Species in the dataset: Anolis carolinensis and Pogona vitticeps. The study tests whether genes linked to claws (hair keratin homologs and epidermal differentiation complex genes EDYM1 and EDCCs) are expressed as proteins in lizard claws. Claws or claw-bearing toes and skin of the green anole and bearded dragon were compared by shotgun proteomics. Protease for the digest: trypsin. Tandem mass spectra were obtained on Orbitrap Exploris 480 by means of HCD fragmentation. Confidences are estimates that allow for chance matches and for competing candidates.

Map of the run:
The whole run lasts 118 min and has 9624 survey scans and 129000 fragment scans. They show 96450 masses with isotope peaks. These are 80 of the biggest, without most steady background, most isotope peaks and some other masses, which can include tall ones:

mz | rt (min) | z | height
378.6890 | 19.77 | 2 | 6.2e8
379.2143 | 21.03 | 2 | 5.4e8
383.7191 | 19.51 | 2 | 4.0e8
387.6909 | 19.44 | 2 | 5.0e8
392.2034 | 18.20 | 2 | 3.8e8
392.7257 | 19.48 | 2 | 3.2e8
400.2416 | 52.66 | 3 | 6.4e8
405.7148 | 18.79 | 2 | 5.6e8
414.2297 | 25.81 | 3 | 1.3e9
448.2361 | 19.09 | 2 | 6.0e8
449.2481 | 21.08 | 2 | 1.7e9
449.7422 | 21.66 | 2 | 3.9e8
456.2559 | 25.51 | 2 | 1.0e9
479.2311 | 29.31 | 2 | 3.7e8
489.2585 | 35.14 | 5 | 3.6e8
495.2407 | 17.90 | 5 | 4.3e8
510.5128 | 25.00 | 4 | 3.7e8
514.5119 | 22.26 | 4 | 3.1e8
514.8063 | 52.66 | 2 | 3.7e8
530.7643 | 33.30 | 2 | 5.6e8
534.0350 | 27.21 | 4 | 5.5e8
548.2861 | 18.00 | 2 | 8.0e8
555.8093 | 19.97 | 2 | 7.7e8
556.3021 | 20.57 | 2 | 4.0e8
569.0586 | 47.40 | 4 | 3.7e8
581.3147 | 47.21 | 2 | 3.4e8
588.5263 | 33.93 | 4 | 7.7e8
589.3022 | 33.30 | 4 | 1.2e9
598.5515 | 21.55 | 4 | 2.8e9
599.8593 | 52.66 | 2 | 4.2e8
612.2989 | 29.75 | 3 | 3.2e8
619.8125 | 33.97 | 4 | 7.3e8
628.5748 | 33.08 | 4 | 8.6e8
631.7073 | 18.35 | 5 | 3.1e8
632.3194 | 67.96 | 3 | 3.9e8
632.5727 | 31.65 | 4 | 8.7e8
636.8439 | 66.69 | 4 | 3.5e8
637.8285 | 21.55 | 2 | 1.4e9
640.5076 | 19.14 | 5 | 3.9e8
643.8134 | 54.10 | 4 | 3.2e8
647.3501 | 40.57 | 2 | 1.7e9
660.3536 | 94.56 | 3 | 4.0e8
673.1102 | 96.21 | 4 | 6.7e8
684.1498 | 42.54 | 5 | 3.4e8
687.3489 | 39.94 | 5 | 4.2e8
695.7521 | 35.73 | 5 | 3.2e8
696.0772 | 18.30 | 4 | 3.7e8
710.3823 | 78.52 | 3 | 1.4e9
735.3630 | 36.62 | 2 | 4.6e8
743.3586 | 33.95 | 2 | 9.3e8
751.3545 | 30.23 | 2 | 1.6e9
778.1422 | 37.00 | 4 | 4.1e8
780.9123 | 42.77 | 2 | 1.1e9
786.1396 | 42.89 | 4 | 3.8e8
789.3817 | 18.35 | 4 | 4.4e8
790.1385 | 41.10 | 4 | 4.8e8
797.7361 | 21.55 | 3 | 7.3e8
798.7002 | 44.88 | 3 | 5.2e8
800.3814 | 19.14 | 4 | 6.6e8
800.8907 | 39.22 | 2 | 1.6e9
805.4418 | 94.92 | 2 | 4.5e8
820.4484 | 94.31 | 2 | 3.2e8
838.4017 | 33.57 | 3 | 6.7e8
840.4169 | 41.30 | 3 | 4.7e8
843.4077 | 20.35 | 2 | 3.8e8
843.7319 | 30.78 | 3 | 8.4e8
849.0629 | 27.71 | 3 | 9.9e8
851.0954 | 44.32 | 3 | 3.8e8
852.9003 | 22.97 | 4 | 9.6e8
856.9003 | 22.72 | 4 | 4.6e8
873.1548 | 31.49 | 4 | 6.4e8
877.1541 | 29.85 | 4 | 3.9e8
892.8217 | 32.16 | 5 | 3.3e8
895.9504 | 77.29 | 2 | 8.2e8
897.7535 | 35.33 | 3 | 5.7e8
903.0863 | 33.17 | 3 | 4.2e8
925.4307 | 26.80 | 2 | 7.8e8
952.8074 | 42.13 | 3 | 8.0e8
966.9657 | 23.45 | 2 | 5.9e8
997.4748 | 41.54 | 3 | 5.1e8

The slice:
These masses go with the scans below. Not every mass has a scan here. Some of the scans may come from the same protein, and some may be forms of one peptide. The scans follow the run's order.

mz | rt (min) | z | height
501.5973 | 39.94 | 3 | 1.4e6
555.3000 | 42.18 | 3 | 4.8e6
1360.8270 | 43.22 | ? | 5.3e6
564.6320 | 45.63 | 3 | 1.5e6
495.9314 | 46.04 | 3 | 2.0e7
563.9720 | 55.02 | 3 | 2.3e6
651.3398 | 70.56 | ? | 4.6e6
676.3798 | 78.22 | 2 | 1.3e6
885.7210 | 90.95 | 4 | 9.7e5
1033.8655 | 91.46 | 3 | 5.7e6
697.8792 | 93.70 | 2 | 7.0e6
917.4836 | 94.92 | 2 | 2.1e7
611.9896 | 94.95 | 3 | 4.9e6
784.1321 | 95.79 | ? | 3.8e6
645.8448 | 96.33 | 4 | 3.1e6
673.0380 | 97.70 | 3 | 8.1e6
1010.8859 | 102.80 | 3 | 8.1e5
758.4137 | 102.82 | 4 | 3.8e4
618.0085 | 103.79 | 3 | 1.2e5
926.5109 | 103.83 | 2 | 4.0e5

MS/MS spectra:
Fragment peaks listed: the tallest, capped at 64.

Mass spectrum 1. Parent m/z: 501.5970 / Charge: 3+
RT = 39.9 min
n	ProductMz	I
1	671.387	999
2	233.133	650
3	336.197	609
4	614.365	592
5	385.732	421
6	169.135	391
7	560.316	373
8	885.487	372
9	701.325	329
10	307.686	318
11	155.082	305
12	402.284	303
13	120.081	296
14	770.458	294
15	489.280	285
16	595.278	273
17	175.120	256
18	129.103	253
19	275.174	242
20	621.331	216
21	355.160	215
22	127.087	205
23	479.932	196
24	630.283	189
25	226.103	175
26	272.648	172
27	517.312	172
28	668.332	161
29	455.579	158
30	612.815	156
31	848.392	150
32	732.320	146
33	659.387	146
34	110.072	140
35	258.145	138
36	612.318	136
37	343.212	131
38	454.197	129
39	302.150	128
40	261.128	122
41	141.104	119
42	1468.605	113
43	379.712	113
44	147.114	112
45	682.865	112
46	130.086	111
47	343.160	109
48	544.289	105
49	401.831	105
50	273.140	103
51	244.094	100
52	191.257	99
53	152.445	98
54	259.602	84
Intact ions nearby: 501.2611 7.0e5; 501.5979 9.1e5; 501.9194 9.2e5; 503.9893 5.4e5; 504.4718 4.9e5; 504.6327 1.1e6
Peak annotations:
ion	m/z
y1 +R	175.120
y3 +KV	402.284
y4 +D	517.312
y5 +P	614.365
y5^2+	307.686
y6 +G	671.387
y6^2+	336.197
y7 +V	770.458
y7^2+	385.732
y8 +D	885.487
y11^2+ +ENL	621.331
b2 +M(+15.99)I	261.128
b6	732.320
y11-NH3^2+	612.815
b6-CH4SO	668.332
a2	233.133
precursor-CH4SO^3+	479.932
internal-GP-CO	127.087
internal-GP	155.082
internal-EN	244.094
internal-NLD	343.160
ID: M(+15.99)IENLDVGPDKVR selected as M+1
ID confidence: near certain, 99%
Alternatives: none

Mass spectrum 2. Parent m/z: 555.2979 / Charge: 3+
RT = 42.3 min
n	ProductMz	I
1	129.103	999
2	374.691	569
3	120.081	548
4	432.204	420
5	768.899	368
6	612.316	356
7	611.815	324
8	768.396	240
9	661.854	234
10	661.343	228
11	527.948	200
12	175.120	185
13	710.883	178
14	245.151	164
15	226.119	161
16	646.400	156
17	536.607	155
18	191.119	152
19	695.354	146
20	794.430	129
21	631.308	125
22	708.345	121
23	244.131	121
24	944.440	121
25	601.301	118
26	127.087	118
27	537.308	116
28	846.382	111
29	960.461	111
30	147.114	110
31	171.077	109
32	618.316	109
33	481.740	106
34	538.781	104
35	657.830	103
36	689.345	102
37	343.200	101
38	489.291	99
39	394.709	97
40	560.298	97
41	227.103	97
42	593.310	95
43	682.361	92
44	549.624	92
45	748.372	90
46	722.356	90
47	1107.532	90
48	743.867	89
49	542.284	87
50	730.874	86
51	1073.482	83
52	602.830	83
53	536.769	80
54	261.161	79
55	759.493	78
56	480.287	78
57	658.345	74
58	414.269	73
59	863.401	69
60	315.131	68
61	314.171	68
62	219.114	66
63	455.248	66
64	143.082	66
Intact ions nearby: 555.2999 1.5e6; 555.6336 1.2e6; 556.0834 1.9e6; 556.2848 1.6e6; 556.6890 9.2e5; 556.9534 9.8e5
Peak annotations:
ion	m/z
y1 +R	175.120
y4 +GTR	489.291
y4^2+	245.151
y7 +GSD	748.372
y7^2+	374.691
y8 +D	863.401
y8^2+	432.204
y9^2+ +V	481.740
y11^2+ +FL	611.815
y12^2+ +V	661.343
y13^2+ +V	710.883
y14^2+ +D	768.396
b2 +KD	244.131
b3 +V	343.200
y8-NH3	846.382
b2-H2O	226.119
b2-NH3	227.103
precursor-NH3^3+	549.624
internal-FL	261.161
internal-DVV	314.171
imm(F)	120.081
y11^2+ 13C	612.316
y14^2+ 13C	768.899
ID: KDVVFLVDGSDGTRR
ID confidence: near certain, 99%
Alternatives: none

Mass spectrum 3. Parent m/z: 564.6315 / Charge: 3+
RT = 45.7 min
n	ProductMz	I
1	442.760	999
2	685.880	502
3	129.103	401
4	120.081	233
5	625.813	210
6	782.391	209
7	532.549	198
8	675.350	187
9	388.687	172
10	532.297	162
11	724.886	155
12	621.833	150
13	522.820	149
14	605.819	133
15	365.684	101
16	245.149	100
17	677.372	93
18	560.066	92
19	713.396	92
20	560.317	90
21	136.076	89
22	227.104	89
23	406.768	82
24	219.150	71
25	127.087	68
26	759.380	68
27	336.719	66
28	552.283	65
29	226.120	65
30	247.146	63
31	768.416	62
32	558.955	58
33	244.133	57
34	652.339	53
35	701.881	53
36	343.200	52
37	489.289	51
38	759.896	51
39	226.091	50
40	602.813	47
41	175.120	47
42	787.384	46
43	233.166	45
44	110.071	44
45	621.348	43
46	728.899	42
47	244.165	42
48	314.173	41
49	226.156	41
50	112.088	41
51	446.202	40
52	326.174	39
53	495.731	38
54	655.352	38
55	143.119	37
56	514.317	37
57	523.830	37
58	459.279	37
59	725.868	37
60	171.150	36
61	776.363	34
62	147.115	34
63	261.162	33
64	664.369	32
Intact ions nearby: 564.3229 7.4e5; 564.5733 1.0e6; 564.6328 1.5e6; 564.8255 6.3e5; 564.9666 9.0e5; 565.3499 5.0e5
Against scan 2, the neutral mass is about 28.00 Da heavier. The peaks in common include scan 2's b2, b3, y1, y4 and y4^2+. Shifted by that mass, divided by the ion's charge: that scan's y7 to 776.363, y7^2+ to 388.687, y8^2+ to 446.202, y9^2+ to 495.731, y11^2+ to 625.813.
Peak annotations:
ion	m/z
y1 +R	175.120
y4 +GTR	489.289
y4^2+	245.149
y7 +GS(+27.99)D	776.363
y7^2+	388.687
y8^2+ +D	446.202
y9^2+ +V	495.731
y10^2+ +L	552.283
y11^2+ +F	625.813
y12^2+ +V	675.350
y13^2+ +V	724.886
y14^2+ +D	782.391
b2 +KD	244.133
b3 +V	343.200
b14^2+	759.380
b2-H2O	226.120
b2-NH3	227.104
b3-NH3	326.174
precursor-NH3^3+	558.955
internal-DVV	314.173
imm(R-NH3)	112.088
imm(F)	120.081
ID: KDVVFLVDGS(+27.99)DGTRR
ID confidence: very likely, 85%
Alternatives: none

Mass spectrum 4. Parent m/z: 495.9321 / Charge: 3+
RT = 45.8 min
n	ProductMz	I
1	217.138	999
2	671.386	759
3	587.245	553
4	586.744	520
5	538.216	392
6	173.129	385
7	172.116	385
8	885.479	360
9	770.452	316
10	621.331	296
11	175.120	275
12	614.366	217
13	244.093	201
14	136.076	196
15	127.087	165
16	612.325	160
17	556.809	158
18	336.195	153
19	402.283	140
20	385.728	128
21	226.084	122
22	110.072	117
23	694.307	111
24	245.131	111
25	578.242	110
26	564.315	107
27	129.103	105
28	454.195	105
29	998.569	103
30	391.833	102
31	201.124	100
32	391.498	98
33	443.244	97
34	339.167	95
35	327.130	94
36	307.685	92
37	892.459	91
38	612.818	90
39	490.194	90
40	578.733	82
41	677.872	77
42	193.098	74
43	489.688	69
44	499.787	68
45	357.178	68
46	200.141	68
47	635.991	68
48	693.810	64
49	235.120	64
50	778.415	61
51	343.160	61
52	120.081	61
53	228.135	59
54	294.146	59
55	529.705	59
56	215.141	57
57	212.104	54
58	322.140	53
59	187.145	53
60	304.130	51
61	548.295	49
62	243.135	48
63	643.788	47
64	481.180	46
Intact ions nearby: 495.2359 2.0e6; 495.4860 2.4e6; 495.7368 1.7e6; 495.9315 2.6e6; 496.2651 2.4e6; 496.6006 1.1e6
Peak annotations:
ion	m/z
y1 +R	175.120
y3 +KV	402.283
y5 +PD	614.366
y5^2+	307.685
y6 +G	671.386
y6^2+	336.195
y7 +V	770.452
y7^2+	385.728
y8 +D	885.479
y8^2+	443.244
y9 +L	998.569
y9^2+	499.787
y10^2+ +N	556.809
y11^2+ +E	621.331
y12^2+ +I	677.872
b2 +MI	245.131
y10-NH3^2+	548.295
y11-H2O^2+	612.325
y11-NH3^2+	612.818
a2	217.138
internal-NL-CO	200.141
internal-IE-CO	215.141
internal-EN-H2O	226.084
internal-NL	228.135
internal-IE	243.135
internal-EN	244.093
internal-IEN-H2O	339.167
internal-NLD	343.160
internal-IEN	357.178
ID: MIENLDVGPDKVR
ID confidence: near certain, 99%
Alternatives: none

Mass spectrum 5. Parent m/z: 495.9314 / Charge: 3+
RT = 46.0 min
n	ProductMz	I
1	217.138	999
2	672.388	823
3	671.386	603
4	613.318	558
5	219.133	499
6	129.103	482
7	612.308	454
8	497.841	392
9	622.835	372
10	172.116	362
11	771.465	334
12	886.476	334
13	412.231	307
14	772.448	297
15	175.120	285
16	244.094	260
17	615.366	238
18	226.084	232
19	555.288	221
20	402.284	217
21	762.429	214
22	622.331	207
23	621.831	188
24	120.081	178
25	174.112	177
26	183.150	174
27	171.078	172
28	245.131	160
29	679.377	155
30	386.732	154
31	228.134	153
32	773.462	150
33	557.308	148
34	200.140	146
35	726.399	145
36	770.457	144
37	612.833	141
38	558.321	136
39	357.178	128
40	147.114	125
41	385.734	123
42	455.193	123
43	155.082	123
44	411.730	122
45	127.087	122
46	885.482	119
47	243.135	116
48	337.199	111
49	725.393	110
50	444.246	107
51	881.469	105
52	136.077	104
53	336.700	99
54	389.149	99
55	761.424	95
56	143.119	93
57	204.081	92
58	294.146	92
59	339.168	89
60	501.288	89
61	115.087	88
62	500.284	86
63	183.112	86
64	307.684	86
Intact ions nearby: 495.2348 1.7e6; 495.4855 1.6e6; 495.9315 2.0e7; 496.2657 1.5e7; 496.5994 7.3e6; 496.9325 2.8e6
The same precursor as scan 4 and at about the same time. Recurring here: that scan's b2, y1, y3, y5^2+, y6, y7, y7^2+ and y8.
Peak annotations:
ion	m/z
y1 +R	175.120
y3 +KV	402.284
y5^2+ +PD	307.684
y6 +G	671.386
y7 +V	770.457
y7^2+	385.734
y8 +D	885.482
b2 +MI	245.131
y4-NH3	500.284
a2	217.138
internal-IEN-H2O	339.168
internal-IEN	357.178
ID: MIENLDVGPDKVR
ID confidence: near certain, 99%
Alternatives: none

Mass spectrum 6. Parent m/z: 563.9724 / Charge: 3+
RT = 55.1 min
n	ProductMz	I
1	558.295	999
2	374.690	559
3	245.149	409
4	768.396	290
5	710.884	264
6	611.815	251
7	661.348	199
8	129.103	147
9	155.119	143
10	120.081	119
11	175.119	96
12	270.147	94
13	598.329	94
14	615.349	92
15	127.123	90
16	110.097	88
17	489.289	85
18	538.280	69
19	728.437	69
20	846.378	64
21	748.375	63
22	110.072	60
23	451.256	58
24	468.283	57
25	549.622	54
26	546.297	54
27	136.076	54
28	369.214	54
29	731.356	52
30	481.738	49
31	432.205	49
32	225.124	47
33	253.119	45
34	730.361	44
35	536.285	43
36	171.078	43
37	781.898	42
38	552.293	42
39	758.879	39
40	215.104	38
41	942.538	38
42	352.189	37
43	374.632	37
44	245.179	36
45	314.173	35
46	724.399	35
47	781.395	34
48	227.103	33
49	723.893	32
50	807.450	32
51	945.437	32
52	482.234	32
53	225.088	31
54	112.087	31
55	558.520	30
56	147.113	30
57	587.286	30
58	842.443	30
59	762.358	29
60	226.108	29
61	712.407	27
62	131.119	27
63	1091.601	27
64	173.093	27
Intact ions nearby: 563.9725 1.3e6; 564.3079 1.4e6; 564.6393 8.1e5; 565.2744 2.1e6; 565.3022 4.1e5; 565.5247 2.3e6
Relative to scan 2, the neutral mass is about 26.02 Da heavier. Recurring here: scan 2's y7, y7^2+, y8^2+, y9^2+, y11^2+, y12^2+, y13^2+ and y14^2+. Moved by the same mass: scan 2's b2 to 270.147, b3 to 369.214.
Peak annotations:
ion	m/z
y1 +R	175.119
y4 +GTR	489.289
y4^2+	245.149
y7 +GSD	748.375
y7^2+	374.690
y8^2+ +D	432.205
y9^2+ +V	481.738
y10^2+ +L	538.280
y11^2+ +F	611.815
y12^2+ +V	661.348
y13^2+ +V	710.884
y14^2+ +D	768.396
b1 +(+26.02)-K	155.119
b2 +D	270.147
b3 +V	369.214
b4 +V	468.283
b5 +F	615.349
b6 +L	728.437
b8 +VD	942.538
y5-NH3	587.286
y7-H2O	730.361
y8-NH3	846.378
y9-NH3	945.437
b2-NH3	253.119
b3-NH3	352.189
b4-NH3	451.256
b5-NH3	598.329
a1	127.123
precursor-NH3^3+	558.295
internal-DV	215.104
internal-DVV	314.173
imm(R-NH3)	112.087
imm(F)	120.081
ID: (+26.02)-KDVVFLVDGSDGTRR
ID confidence: very likely, 90%
Alternatives: none

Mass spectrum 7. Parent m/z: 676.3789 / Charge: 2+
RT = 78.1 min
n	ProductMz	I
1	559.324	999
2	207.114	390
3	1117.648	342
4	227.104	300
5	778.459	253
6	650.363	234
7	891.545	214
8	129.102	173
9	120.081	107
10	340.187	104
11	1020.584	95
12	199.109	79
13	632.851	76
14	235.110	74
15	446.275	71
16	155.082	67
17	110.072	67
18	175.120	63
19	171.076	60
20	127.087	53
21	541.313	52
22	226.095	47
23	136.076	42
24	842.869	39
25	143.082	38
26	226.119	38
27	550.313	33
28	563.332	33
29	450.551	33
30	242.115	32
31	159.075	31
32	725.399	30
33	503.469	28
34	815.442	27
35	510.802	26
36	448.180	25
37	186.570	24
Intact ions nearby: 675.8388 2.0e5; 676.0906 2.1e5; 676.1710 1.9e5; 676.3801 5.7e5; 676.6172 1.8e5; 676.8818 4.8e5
Peak annotations:
ion	m/z
y1 +R	175.120
y4 +FLQ	563.332
y5 +S	650.363
y6 +K	778.459
y7 +L	891.545
y7^2+	446.275
y8 +E	1020.584
y8^2+	510.802
y9 +P	1117.648
y9^2+	559.324
y10^2+ +F	632.851
b2 +SF	235.110
y9-H2O^2+	550.313
a2	207.114
internal-PE-CO	199.109
internal-PE	227.104
internal-PEL	340.187
imm(F)	120.081
ID: SFPELKSFLQR
ID confidence: near certain, 99%
Alternatives: none

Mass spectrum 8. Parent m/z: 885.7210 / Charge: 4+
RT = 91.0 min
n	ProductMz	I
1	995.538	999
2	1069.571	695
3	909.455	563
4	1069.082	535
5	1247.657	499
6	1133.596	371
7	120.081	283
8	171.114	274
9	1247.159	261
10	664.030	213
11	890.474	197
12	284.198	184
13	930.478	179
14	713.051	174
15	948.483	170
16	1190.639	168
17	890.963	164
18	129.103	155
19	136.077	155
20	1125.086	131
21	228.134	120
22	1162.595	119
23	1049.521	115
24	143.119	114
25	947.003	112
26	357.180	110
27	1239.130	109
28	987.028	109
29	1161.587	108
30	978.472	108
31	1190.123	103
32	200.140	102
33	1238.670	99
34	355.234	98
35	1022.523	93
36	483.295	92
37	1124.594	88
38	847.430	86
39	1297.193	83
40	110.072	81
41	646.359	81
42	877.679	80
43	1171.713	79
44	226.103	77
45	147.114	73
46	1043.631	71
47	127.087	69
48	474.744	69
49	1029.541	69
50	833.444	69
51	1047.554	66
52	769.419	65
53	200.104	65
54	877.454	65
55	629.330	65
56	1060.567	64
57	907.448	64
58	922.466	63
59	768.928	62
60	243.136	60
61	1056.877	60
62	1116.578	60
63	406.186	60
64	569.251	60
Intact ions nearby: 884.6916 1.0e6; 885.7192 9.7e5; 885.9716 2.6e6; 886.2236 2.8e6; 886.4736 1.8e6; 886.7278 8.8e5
Peak annotations:
ion	m/z
y1 +K	147.114
y9	1043.631
y10 +K	1171.713
y13^2+ +YSD	768.928
y14^2+ +E	833.444
y15^2+ +N	890.474
y16^2+ +L	947.003
y17^2+ +P	995.538
y17^3+	664.030
y18^2+ +F	1069.082
y18^3+	713.051
y19^2+ +E	1133.596
y20^2+ +L	1190.123
y21^2+ +N	1247.159
b2 +VA	171.114
b3 +L	284.198
b4 +A	355.234
b5 +Q	483.295
b6 +Y	646.359
b8 +SN	847.430
b9 +T	948.483
b10 +V	1047.554
b11 +N	1161.587
y1-H2O	129.103
y17-NH3^2+	987.028
y18-NH3^2+	1060.567
y19-H2O^2+	1124.594
y19-NH3^2+	1125.086
b6-NH3	629.330
b9-H2O	930.478
b10-H2O	1029.541
a2	143.119
internal-AQ	200.104
internal-NL-CO	200.140
internal-NL	228.134
internal-LE	243.136
internal-NLE	357.180
imm(F)	120.081
imm(Y)	136.077
b11 13C	1162.595
y21^2+ 13C	1247.657
ID: VALAQYSNTVNLEFPLNEYSDKTDVIRAIQK
ID confidence: near certain, 99%
Alternatives: none

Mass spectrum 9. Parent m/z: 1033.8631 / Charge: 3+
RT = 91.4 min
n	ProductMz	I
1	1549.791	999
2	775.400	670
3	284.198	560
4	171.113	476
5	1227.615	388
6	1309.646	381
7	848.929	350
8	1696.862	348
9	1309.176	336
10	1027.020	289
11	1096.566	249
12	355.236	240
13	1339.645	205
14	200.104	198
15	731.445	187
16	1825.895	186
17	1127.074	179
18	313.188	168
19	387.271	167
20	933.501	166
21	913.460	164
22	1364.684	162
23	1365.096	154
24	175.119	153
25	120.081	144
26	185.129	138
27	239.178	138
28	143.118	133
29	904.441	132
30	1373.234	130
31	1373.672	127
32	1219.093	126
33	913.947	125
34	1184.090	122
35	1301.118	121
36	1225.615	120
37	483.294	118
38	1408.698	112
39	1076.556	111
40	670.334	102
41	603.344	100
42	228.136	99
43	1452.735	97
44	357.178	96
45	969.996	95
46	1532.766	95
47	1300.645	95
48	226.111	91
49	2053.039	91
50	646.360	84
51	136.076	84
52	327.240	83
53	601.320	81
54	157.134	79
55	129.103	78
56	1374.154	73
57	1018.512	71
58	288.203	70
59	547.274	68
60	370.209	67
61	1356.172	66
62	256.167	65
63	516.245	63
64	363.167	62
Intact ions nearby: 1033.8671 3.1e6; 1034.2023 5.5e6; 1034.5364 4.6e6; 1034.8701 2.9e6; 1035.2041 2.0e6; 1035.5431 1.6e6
Relative to scan 8, the neutral mass is about 440.29 Da lighter. Shared peaks include that scan's b2, b3, b4, b5 and b6. Moved by the same mass, divided by the ion's charge: that scan's y9 to 603.344 (y5 here), y15^2+ to 670.334 (y11^2+ here), y17^2+ to 775.400 (y13^2+ here), y18^2+ to 848.929 (y14^2+ here), y19^2+ to 913.460 (y15^2+ here).
Peak annotations:
ion	m/z
y1 +R	175.119
y2 +I	288.203
y3 +V	387.271
y5 +TD	603.344
y6 +K	731.445
y8 +SD	933.501
y9 +Y	1096.566
y10 +E	1225.615
y11 +N	1339.645
y11^2+	670.334
y12 +L	1452.735
y13 +P	1549.791
y13^2+	775.400
y14 +F	1696.862
y14^2+	848.929
y15 +E	1825.895
y15^2+	913.460
y16^2+ +L	969.996
y17 +N	2053.039
y17^2+	1027.020
y18^2+ +V	1076.556
y19^2+ +T	1127.074
y20^2+ +N	1184.090
y21^2+ +S	1227.615
y24^2+ +AQY	1408.698
b2 +VA	171.113
b3 +L	284.198
b4 +A	355.236
b5 +Q	483.294
b6 +Y	646.360
y15-H2O^2+	904.441
y17-NH3^2+	1018.512
y21-NH3^2+	1219.093
y22-NH3^2+	1300.645
b14-H2O	1532.766
a2	143.118
a4	327.240
internal-AL-CO	157.134
internal-AL	185.129
internal-AQ	200.104
internal-NL	228.136
internal-ALA	256.167
internal-LAQ	313.188
internal-NLE	357.178
internal-AQY	363.167
imm(F)	120.081
imm(Y)	136.076
ID: VALAQYSNTVNLEFPLNEYSDKTDVIR
ID confidence: near certain, 99%
Alternatives: none

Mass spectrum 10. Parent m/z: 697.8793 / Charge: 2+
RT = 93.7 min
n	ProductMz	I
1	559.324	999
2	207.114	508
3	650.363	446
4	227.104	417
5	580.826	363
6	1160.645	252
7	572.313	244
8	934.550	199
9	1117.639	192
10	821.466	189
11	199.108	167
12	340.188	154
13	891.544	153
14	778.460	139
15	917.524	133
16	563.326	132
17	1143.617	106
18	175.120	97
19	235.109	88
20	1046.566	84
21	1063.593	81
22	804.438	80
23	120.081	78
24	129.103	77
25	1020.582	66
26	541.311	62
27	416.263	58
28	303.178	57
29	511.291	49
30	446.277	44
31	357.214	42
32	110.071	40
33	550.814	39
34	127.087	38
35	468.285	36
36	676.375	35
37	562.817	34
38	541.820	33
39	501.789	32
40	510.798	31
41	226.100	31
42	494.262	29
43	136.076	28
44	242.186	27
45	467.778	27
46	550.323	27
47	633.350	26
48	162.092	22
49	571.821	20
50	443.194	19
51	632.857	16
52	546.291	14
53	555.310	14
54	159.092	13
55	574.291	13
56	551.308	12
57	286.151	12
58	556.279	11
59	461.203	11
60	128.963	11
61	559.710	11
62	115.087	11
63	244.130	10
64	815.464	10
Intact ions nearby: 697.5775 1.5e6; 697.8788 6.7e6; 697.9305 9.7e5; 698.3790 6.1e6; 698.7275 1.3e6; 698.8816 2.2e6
Relative to scan 7, this peptide measures about 43.00 Da heavier. The peaks in common include that scan's b2, y1, y4 and y5. Shifted by that mass, divided by the ion's charge: that scan's y6 to 821.466, y7 to 934.550, y7^2+ to 467.778, y8 to 1063.593, y9 to 1160.645.
Peak annotations:
ion	m/z
y1 +R	175.120
y2 +Q	303.178
y3 +L	416.263
y4 +F	563.326
y5 +S	650.363
y6 +K(+43.01)	821.466
y7 +L	934.550
y7^2+	467.778
y8 +E	1063.593
y9 +P	1160.645
y9^2+	580.826
b2 +SF	235.109
b4 +PE	461.203
b5 +L	574.291
y2-NH3	286.151
y6-NH3	804.438
y7-NH3	917.524
y8-NH3	1046.566
y9-NH3	1143.617
y9-H2O^2+	571.821
y9-NH3^2+	572.313
b4-H2O	443.194
b5-H2O	556.279
a2	207.114
a5	546.291
internal-PE-CO	199.108
internal-PE	227.104
internal-PEL	340.188
internal-PELK(+43.01)	511.291
imm(F)	120.081
ID: SFPELK(+43.01)SFLQR
ID confidence: very likely, 90%
Alternatives: none

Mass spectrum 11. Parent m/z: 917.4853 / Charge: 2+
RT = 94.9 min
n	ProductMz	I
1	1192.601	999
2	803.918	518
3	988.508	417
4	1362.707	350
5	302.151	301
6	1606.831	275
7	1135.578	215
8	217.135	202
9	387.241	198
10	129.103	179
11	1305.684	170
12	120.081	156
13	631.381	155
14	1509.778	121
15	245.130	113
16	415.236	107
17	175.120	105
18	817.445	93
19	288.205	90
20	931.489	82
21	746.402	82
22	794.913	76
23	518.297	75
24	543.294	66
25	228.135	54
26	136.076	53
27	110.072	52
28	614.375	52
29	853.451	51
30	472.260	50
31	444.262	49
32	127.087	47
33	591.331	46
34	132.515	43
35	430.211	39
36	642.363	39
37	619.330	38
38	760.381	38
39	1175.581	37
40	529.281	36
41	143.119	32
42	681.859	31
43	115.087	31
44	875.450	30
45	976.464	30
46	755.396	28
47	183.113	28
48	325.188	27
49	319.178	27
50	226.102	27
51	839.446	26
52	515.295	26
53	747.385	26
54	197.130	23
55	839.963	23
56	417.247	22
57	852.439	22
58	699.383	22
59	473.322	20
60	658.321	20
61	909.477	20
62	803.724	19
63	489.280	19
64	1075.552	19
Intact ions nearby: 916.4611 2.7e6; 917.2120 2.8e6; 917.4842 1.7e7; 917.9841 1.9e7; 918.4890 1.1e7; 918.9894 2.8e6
Peak annotations:
ion	m/z
y1 +R	175.120
y2 +L	288.205
y3 +E	417.247
y4 +T	518.297
y5 +I	631.381
y6 +D	746.402
y7 +A	817.445
y8 +N	931.489
y9 +G	988.508
y10 +F	1135.578
y11 +G	1192.601
y12 +I	1305.684
y13 +G	1362.707
y13^2+	681.859
y14 +F	1509.778
y14^2+	755.396
y15 +P	1606.831
y15^2+	803.918
y16^2+ +V	853.451
b3 +GAV	228.135
b4 +P	325.188
b5 +F	472.260
b6 +G	529.281
b7 +I	642.363
b8 +G	699.383
y11-NH3	1175.581
y15-H2O^2+	794.913
a5	444.262
internal-VP	197.130
internal-PF-CO	217.135
internal-PF	245.130
internal-PFG	302.151
internal-AVPF	415.236
internal-PFGIGF	619.330
imm(F)	120.081
ID: GAVPFGIGFGNADITELR
ID confidence: near certain, 99%
Alternatives: none

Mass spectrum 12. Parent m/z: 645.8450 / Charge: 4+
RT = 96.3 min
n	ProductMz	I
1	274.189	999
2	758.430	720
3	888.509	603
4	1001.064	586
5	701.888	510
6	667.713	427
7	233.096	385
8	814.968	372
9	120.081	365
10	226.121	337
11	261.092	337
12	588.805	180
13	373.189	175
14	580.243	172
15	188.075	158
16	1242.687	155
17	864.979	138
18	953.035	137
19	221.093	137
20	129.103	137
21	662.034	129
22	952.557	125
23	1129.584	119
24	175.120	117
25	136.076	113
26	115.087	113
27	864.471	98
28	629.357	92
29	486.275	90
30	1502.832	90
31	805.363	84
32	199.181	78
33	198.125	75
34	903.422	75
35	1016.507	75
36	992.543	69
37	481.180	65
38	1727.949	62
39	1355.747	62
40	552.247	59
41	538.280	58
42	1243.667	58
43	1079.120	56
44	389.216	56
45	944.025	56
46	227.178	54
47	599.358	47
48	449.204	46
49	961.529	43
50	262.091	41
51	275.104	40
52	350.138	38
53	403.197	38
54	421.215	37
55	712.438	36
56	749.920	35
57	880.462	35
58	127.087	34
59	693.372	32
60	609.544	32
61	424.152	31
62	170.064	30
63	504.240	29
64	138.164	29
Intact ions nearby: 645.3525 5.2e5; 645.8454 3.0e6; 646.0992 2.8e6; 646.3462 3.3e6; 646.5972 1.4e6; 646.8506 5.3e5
Peak annotations:
ion	m/z
y1 +R	175.120
y2 +V	274.189
y3 +D	389.216
y4 +D	504.240
y9^2+	538.280
y10^2+ +T	588.805
y12^2+ +LL	701.888
y13^2+ +I	758.430
y14^2+ +I	814.968
y15^2+ +F	888.509
y17^2+ +PQ	1001.064
y17^3+	667.713
y19^2+ +GV	1079.120
b2 +ME	261.092
b3 +Y	424.152
b4 +G	481.180
b5 +V	580.243
b7 +PQ	805.363
y12-NH3^2+	693.372
y13-NH3^2+	749.920
y16-NH3^2+	944.025
y17-NH3^2+	992.543
a2	233.096
internal-PQ-CO	198.125
internal-II-CO	199.181
internal-YG	221.093
internal-PQ	226.121
internal-II	227.178
internal-EYG	350.138
internal-PQF	373.189
internal-EYGV	449.204
internal-PQFI	486.275
internal-PQFII	599.358
internal-PQFIIL	712.438
imm(F)	120.081
imm(Y)	136.076
ID: MEYGVPQFIILLTAEKSRDDVR
ID confidence: near certain, 99%
Alternatives: none

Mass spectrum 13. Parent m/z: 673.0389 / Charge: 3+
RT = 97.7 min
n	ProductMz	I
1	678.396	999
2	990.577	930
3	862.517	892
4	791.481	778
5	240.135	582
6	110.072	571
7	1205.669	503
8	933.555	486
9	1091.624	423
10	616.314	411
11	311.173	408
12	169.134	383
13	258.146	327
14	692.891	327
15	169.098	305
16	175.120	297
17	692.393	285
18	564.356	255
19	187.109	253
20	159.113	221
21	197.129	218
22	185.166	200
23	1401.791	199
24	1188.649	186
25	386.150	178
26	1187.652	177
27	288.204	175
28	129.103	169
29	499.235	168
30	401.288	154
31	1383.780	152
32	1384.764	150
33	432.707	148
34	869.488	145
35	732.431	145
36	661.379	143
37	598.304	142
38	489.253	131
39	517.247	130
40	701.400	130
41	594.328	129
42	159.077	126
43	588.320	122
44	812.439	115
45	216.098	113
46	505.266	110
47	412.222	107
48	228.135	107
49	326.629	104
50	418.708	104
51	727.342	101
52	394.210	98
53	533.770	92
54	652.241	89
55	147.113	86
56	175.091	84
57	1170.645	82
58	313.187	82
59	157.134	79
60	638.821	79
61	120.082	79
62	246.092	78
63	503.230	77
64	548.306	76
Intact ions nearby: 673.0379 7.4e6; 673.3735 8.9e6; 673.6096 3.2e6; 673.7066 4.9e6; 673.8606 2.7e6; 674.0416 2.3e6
Peak annotations:
ion	m/z
y1 +R	175.120
y2 +L	288.204
y3 +L	401.288
y4 +Y	564.356
y5 +N	678.396
y6 +L	791.481
y7 +A	862.517
y8 +A	933.555
y9 +G	990.577
y10 +T	1091.624
y11 +N	1205.669
y13 +PV	1401.791
y13^2+	701.400
b2 +VS	187.109
b3 +A	258.146
b6 +MGG	503.230
b7 +L	616.314
b9 +PV	812.439
y11-H2O	1187.652
y11-NH3	1188.649
y11-H2O^2+	594.328
y13-H2O	1383.780
y13-NH3	1384.764
y13-H2O^2+	692.393
y13-NH3^2+	692.891
b2-H2O	169.098
b3-H2O	240.135
b7-H2O	598.304
a2	159.113
a7	588.320
internal-SA	159.077
internal-PV-CO	169.134
internal-PV	197.129
internal-NT	216.098
internal-LN	228.135
internal-MGG	246.092
internal-PVN	311.173
internal-GAAL	313.187
internal-PVNT	412.222
ID: VSAMGGLPVNTGAALNYLLR
ID confidence: near certain, 99%
Alternatives: none
Probably co-isolated: VIHDNFHIIEGLMTTVHAITATQK [z=4] - y1 147.113, y5 548.306, y7 732.431, y8 869.488, y11 1170.645

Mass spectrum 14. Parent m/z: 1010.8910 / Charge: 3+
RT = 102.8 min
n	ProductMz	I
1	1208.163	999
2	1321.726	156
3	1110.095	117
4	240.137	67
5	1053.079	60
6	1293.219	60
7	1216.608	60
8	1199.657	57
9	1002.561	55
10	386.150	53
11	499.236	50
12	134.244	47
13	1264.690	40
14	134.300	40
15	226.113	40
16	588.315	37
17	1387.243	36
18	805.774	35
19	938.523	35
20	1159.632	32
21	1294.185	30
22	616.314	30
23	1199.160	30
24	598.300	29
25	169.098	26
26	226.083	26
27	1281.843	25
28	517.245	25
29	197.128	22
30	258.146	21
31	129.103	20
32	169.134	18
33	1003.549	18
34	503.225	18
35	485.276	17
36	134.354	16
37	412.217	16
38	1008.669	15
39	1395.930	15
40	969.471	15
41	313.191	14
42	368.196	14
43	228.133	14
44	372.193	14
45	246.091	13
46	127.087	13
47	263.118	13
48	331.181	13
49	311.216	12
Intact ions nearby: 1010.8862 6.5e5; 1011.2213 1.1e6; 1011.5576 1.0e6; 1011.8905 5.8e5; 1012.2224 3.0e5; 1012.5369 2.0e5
Relative to scan 13, this peptide measures about 1013.56 Da heavier. Recurring here: scan 13's b3, b6 and b7. Shifted by that mass, divided by the ion's charge: scan 13's y13^2+ to 1208.163 (y23^2+ here).
Peak annotations:
ion	m/z
y17^2+	938.523
y19^2+ +GA	1002.561
y20^2+ +T	1053.079
y21^2+ +N	1110.095
y22^2+ +V	1159.632
y23^2+ +P	1208.163
y24^2+ +L	1264.690
y25^2+ +G	1293.219
y26^2+ +G	1321.726
y27^2+ +M	1387.243
b3 +VSA	258.146
b6 +MGG	503.225
b7 +L	616.314
y4-H2O	372.193
y23-H2O^2+	1199.160
y23-NH3^2+	1199.657
b2-H2O	169.098
b3-H2O	240.137
b7-H2O	598.300
a7	588.315
internal-PV-CO	169.134
internal-PV	197.128
internal-LN	228.133
internal-MGG	246.091
internal-PVNT	412.217
ID: VSAMGGLPVNTGAALNYLLRNVLTSQAGSR
ID confidence: very likely, 90%
Alternatives: none

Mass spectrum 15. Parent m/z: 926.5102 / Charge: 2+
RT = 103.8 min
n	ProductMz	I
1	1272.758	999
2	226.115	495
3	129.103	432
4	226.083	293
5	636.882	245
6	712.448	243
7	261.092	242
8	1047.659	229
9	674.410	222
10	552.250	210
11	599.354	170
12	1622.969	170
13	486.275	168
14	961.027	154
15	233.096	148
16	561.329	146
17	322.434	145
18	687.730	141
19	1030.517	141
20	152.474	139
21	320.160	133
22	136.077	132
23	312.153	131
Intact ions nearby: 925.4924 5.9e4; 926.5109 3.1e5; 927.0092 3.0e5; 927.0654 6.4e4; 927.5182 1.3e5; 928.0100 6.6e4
Peak annotations:
ion	m/z
y5	561.329
y6 +L	674.410
y9 +FII	1047.659
y11 +PQ	1272.758
y11^2+	636.882
b2 +ME	261.092
y1-H2O	129.103
a2	233.096
internal-YGV	320.160
internal-PQFI	486.275
internal-PQFII	599.354
imm(Y)	136.077
ID: MEYGVPQFIILLTAEK
ID confidence: very likely, 90%
Alternatives: none

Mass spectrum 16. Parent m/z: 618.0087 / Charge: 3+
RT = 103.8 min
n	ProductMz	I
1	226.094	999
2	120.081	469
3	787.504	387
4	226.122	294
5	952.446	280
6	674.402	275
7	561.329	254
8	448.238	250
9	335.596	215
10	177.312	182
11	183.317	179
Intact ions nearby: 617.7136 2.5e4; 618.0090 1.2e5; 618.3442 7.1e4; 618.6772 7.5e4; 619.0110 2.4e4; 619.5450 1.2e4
Peak annotations:
ion	m/z
y4	448.238
y5 +L	561.329
y6 +L	674.402
y7 +I	787.504
imm(F)	120.081
ID: MEYGVPQFIILLTAEK
ID confidence: very likely, 90%
Alternatives: none

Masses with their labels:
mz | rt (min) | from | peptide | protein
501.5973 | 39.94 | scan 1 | M(+15.99)IENLDVGPDKVR selected as M+1 | COL6A3
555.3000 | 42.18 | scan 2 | KDVVFLVDGSDGTRR | COL6A3
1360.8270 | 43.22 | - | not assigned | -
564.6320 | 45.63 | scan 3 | KDVVFLVDGS(+27.99)DGTRR | COL6A3
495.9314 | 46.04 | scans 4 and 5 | MIENLDVGPDKVR | COL6A3
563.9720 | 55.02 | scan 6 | (+26.02)-KDVVFLVDGSDGTRR | COL6A3
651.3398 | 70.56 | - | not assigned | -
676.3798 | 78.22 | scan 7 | SFPELKSFLQR | COL6A3
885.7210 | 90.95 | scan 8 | VALAQYSNTVNLEFPLNEYSDKTDVIRAIQK | COL6A3
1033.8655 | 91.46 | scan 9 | VALAQYSNTVNLEFPLNEYSDKTDVIR | COL6A3
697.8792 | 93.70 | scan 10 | SFPELK(+43.01)SFLQR | COL6A3
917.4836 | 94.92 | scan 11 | GAVPFGIGFGNADITELR | COL6A3
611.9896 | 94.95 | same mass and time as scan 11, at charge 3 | GAVPFGIGFGNADITELR | COL6A3
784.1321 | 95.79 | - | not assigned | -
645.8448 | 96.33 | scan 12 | MEYGVPQFIILLTAEKSRDDVR | COL6A3
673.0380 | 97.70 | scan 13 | VSAMGGLPVNTGAALNYLLR | COL6A3
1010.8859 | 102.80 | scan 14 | VSAMGGLPVNTGAALNYLLRNVLTSQAGSR | COL6A3
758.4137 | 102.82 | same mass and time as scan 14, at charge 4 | VSAMGGLPVNTGAALNYLLRNVLTSQAGSR | COL6A3
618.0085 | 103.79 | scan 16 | MEYGVPQFIILLTAEK | COL6A3
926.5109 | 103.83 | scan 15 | MEYGVPQFIILLTAEK | COL6A3

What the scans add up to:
- Scans 1, 2, 3, 4, 5, 6, 7, 8, 9, 10, 11, 12, 13, 14, 15 and 16: 10 peptides of Collagen alpha-3(VI) chain isoform X2 (COL6A3, A0A6J0UD58). These scans cover residues 1033-1154 and 1164-1181 of its 3058 residues.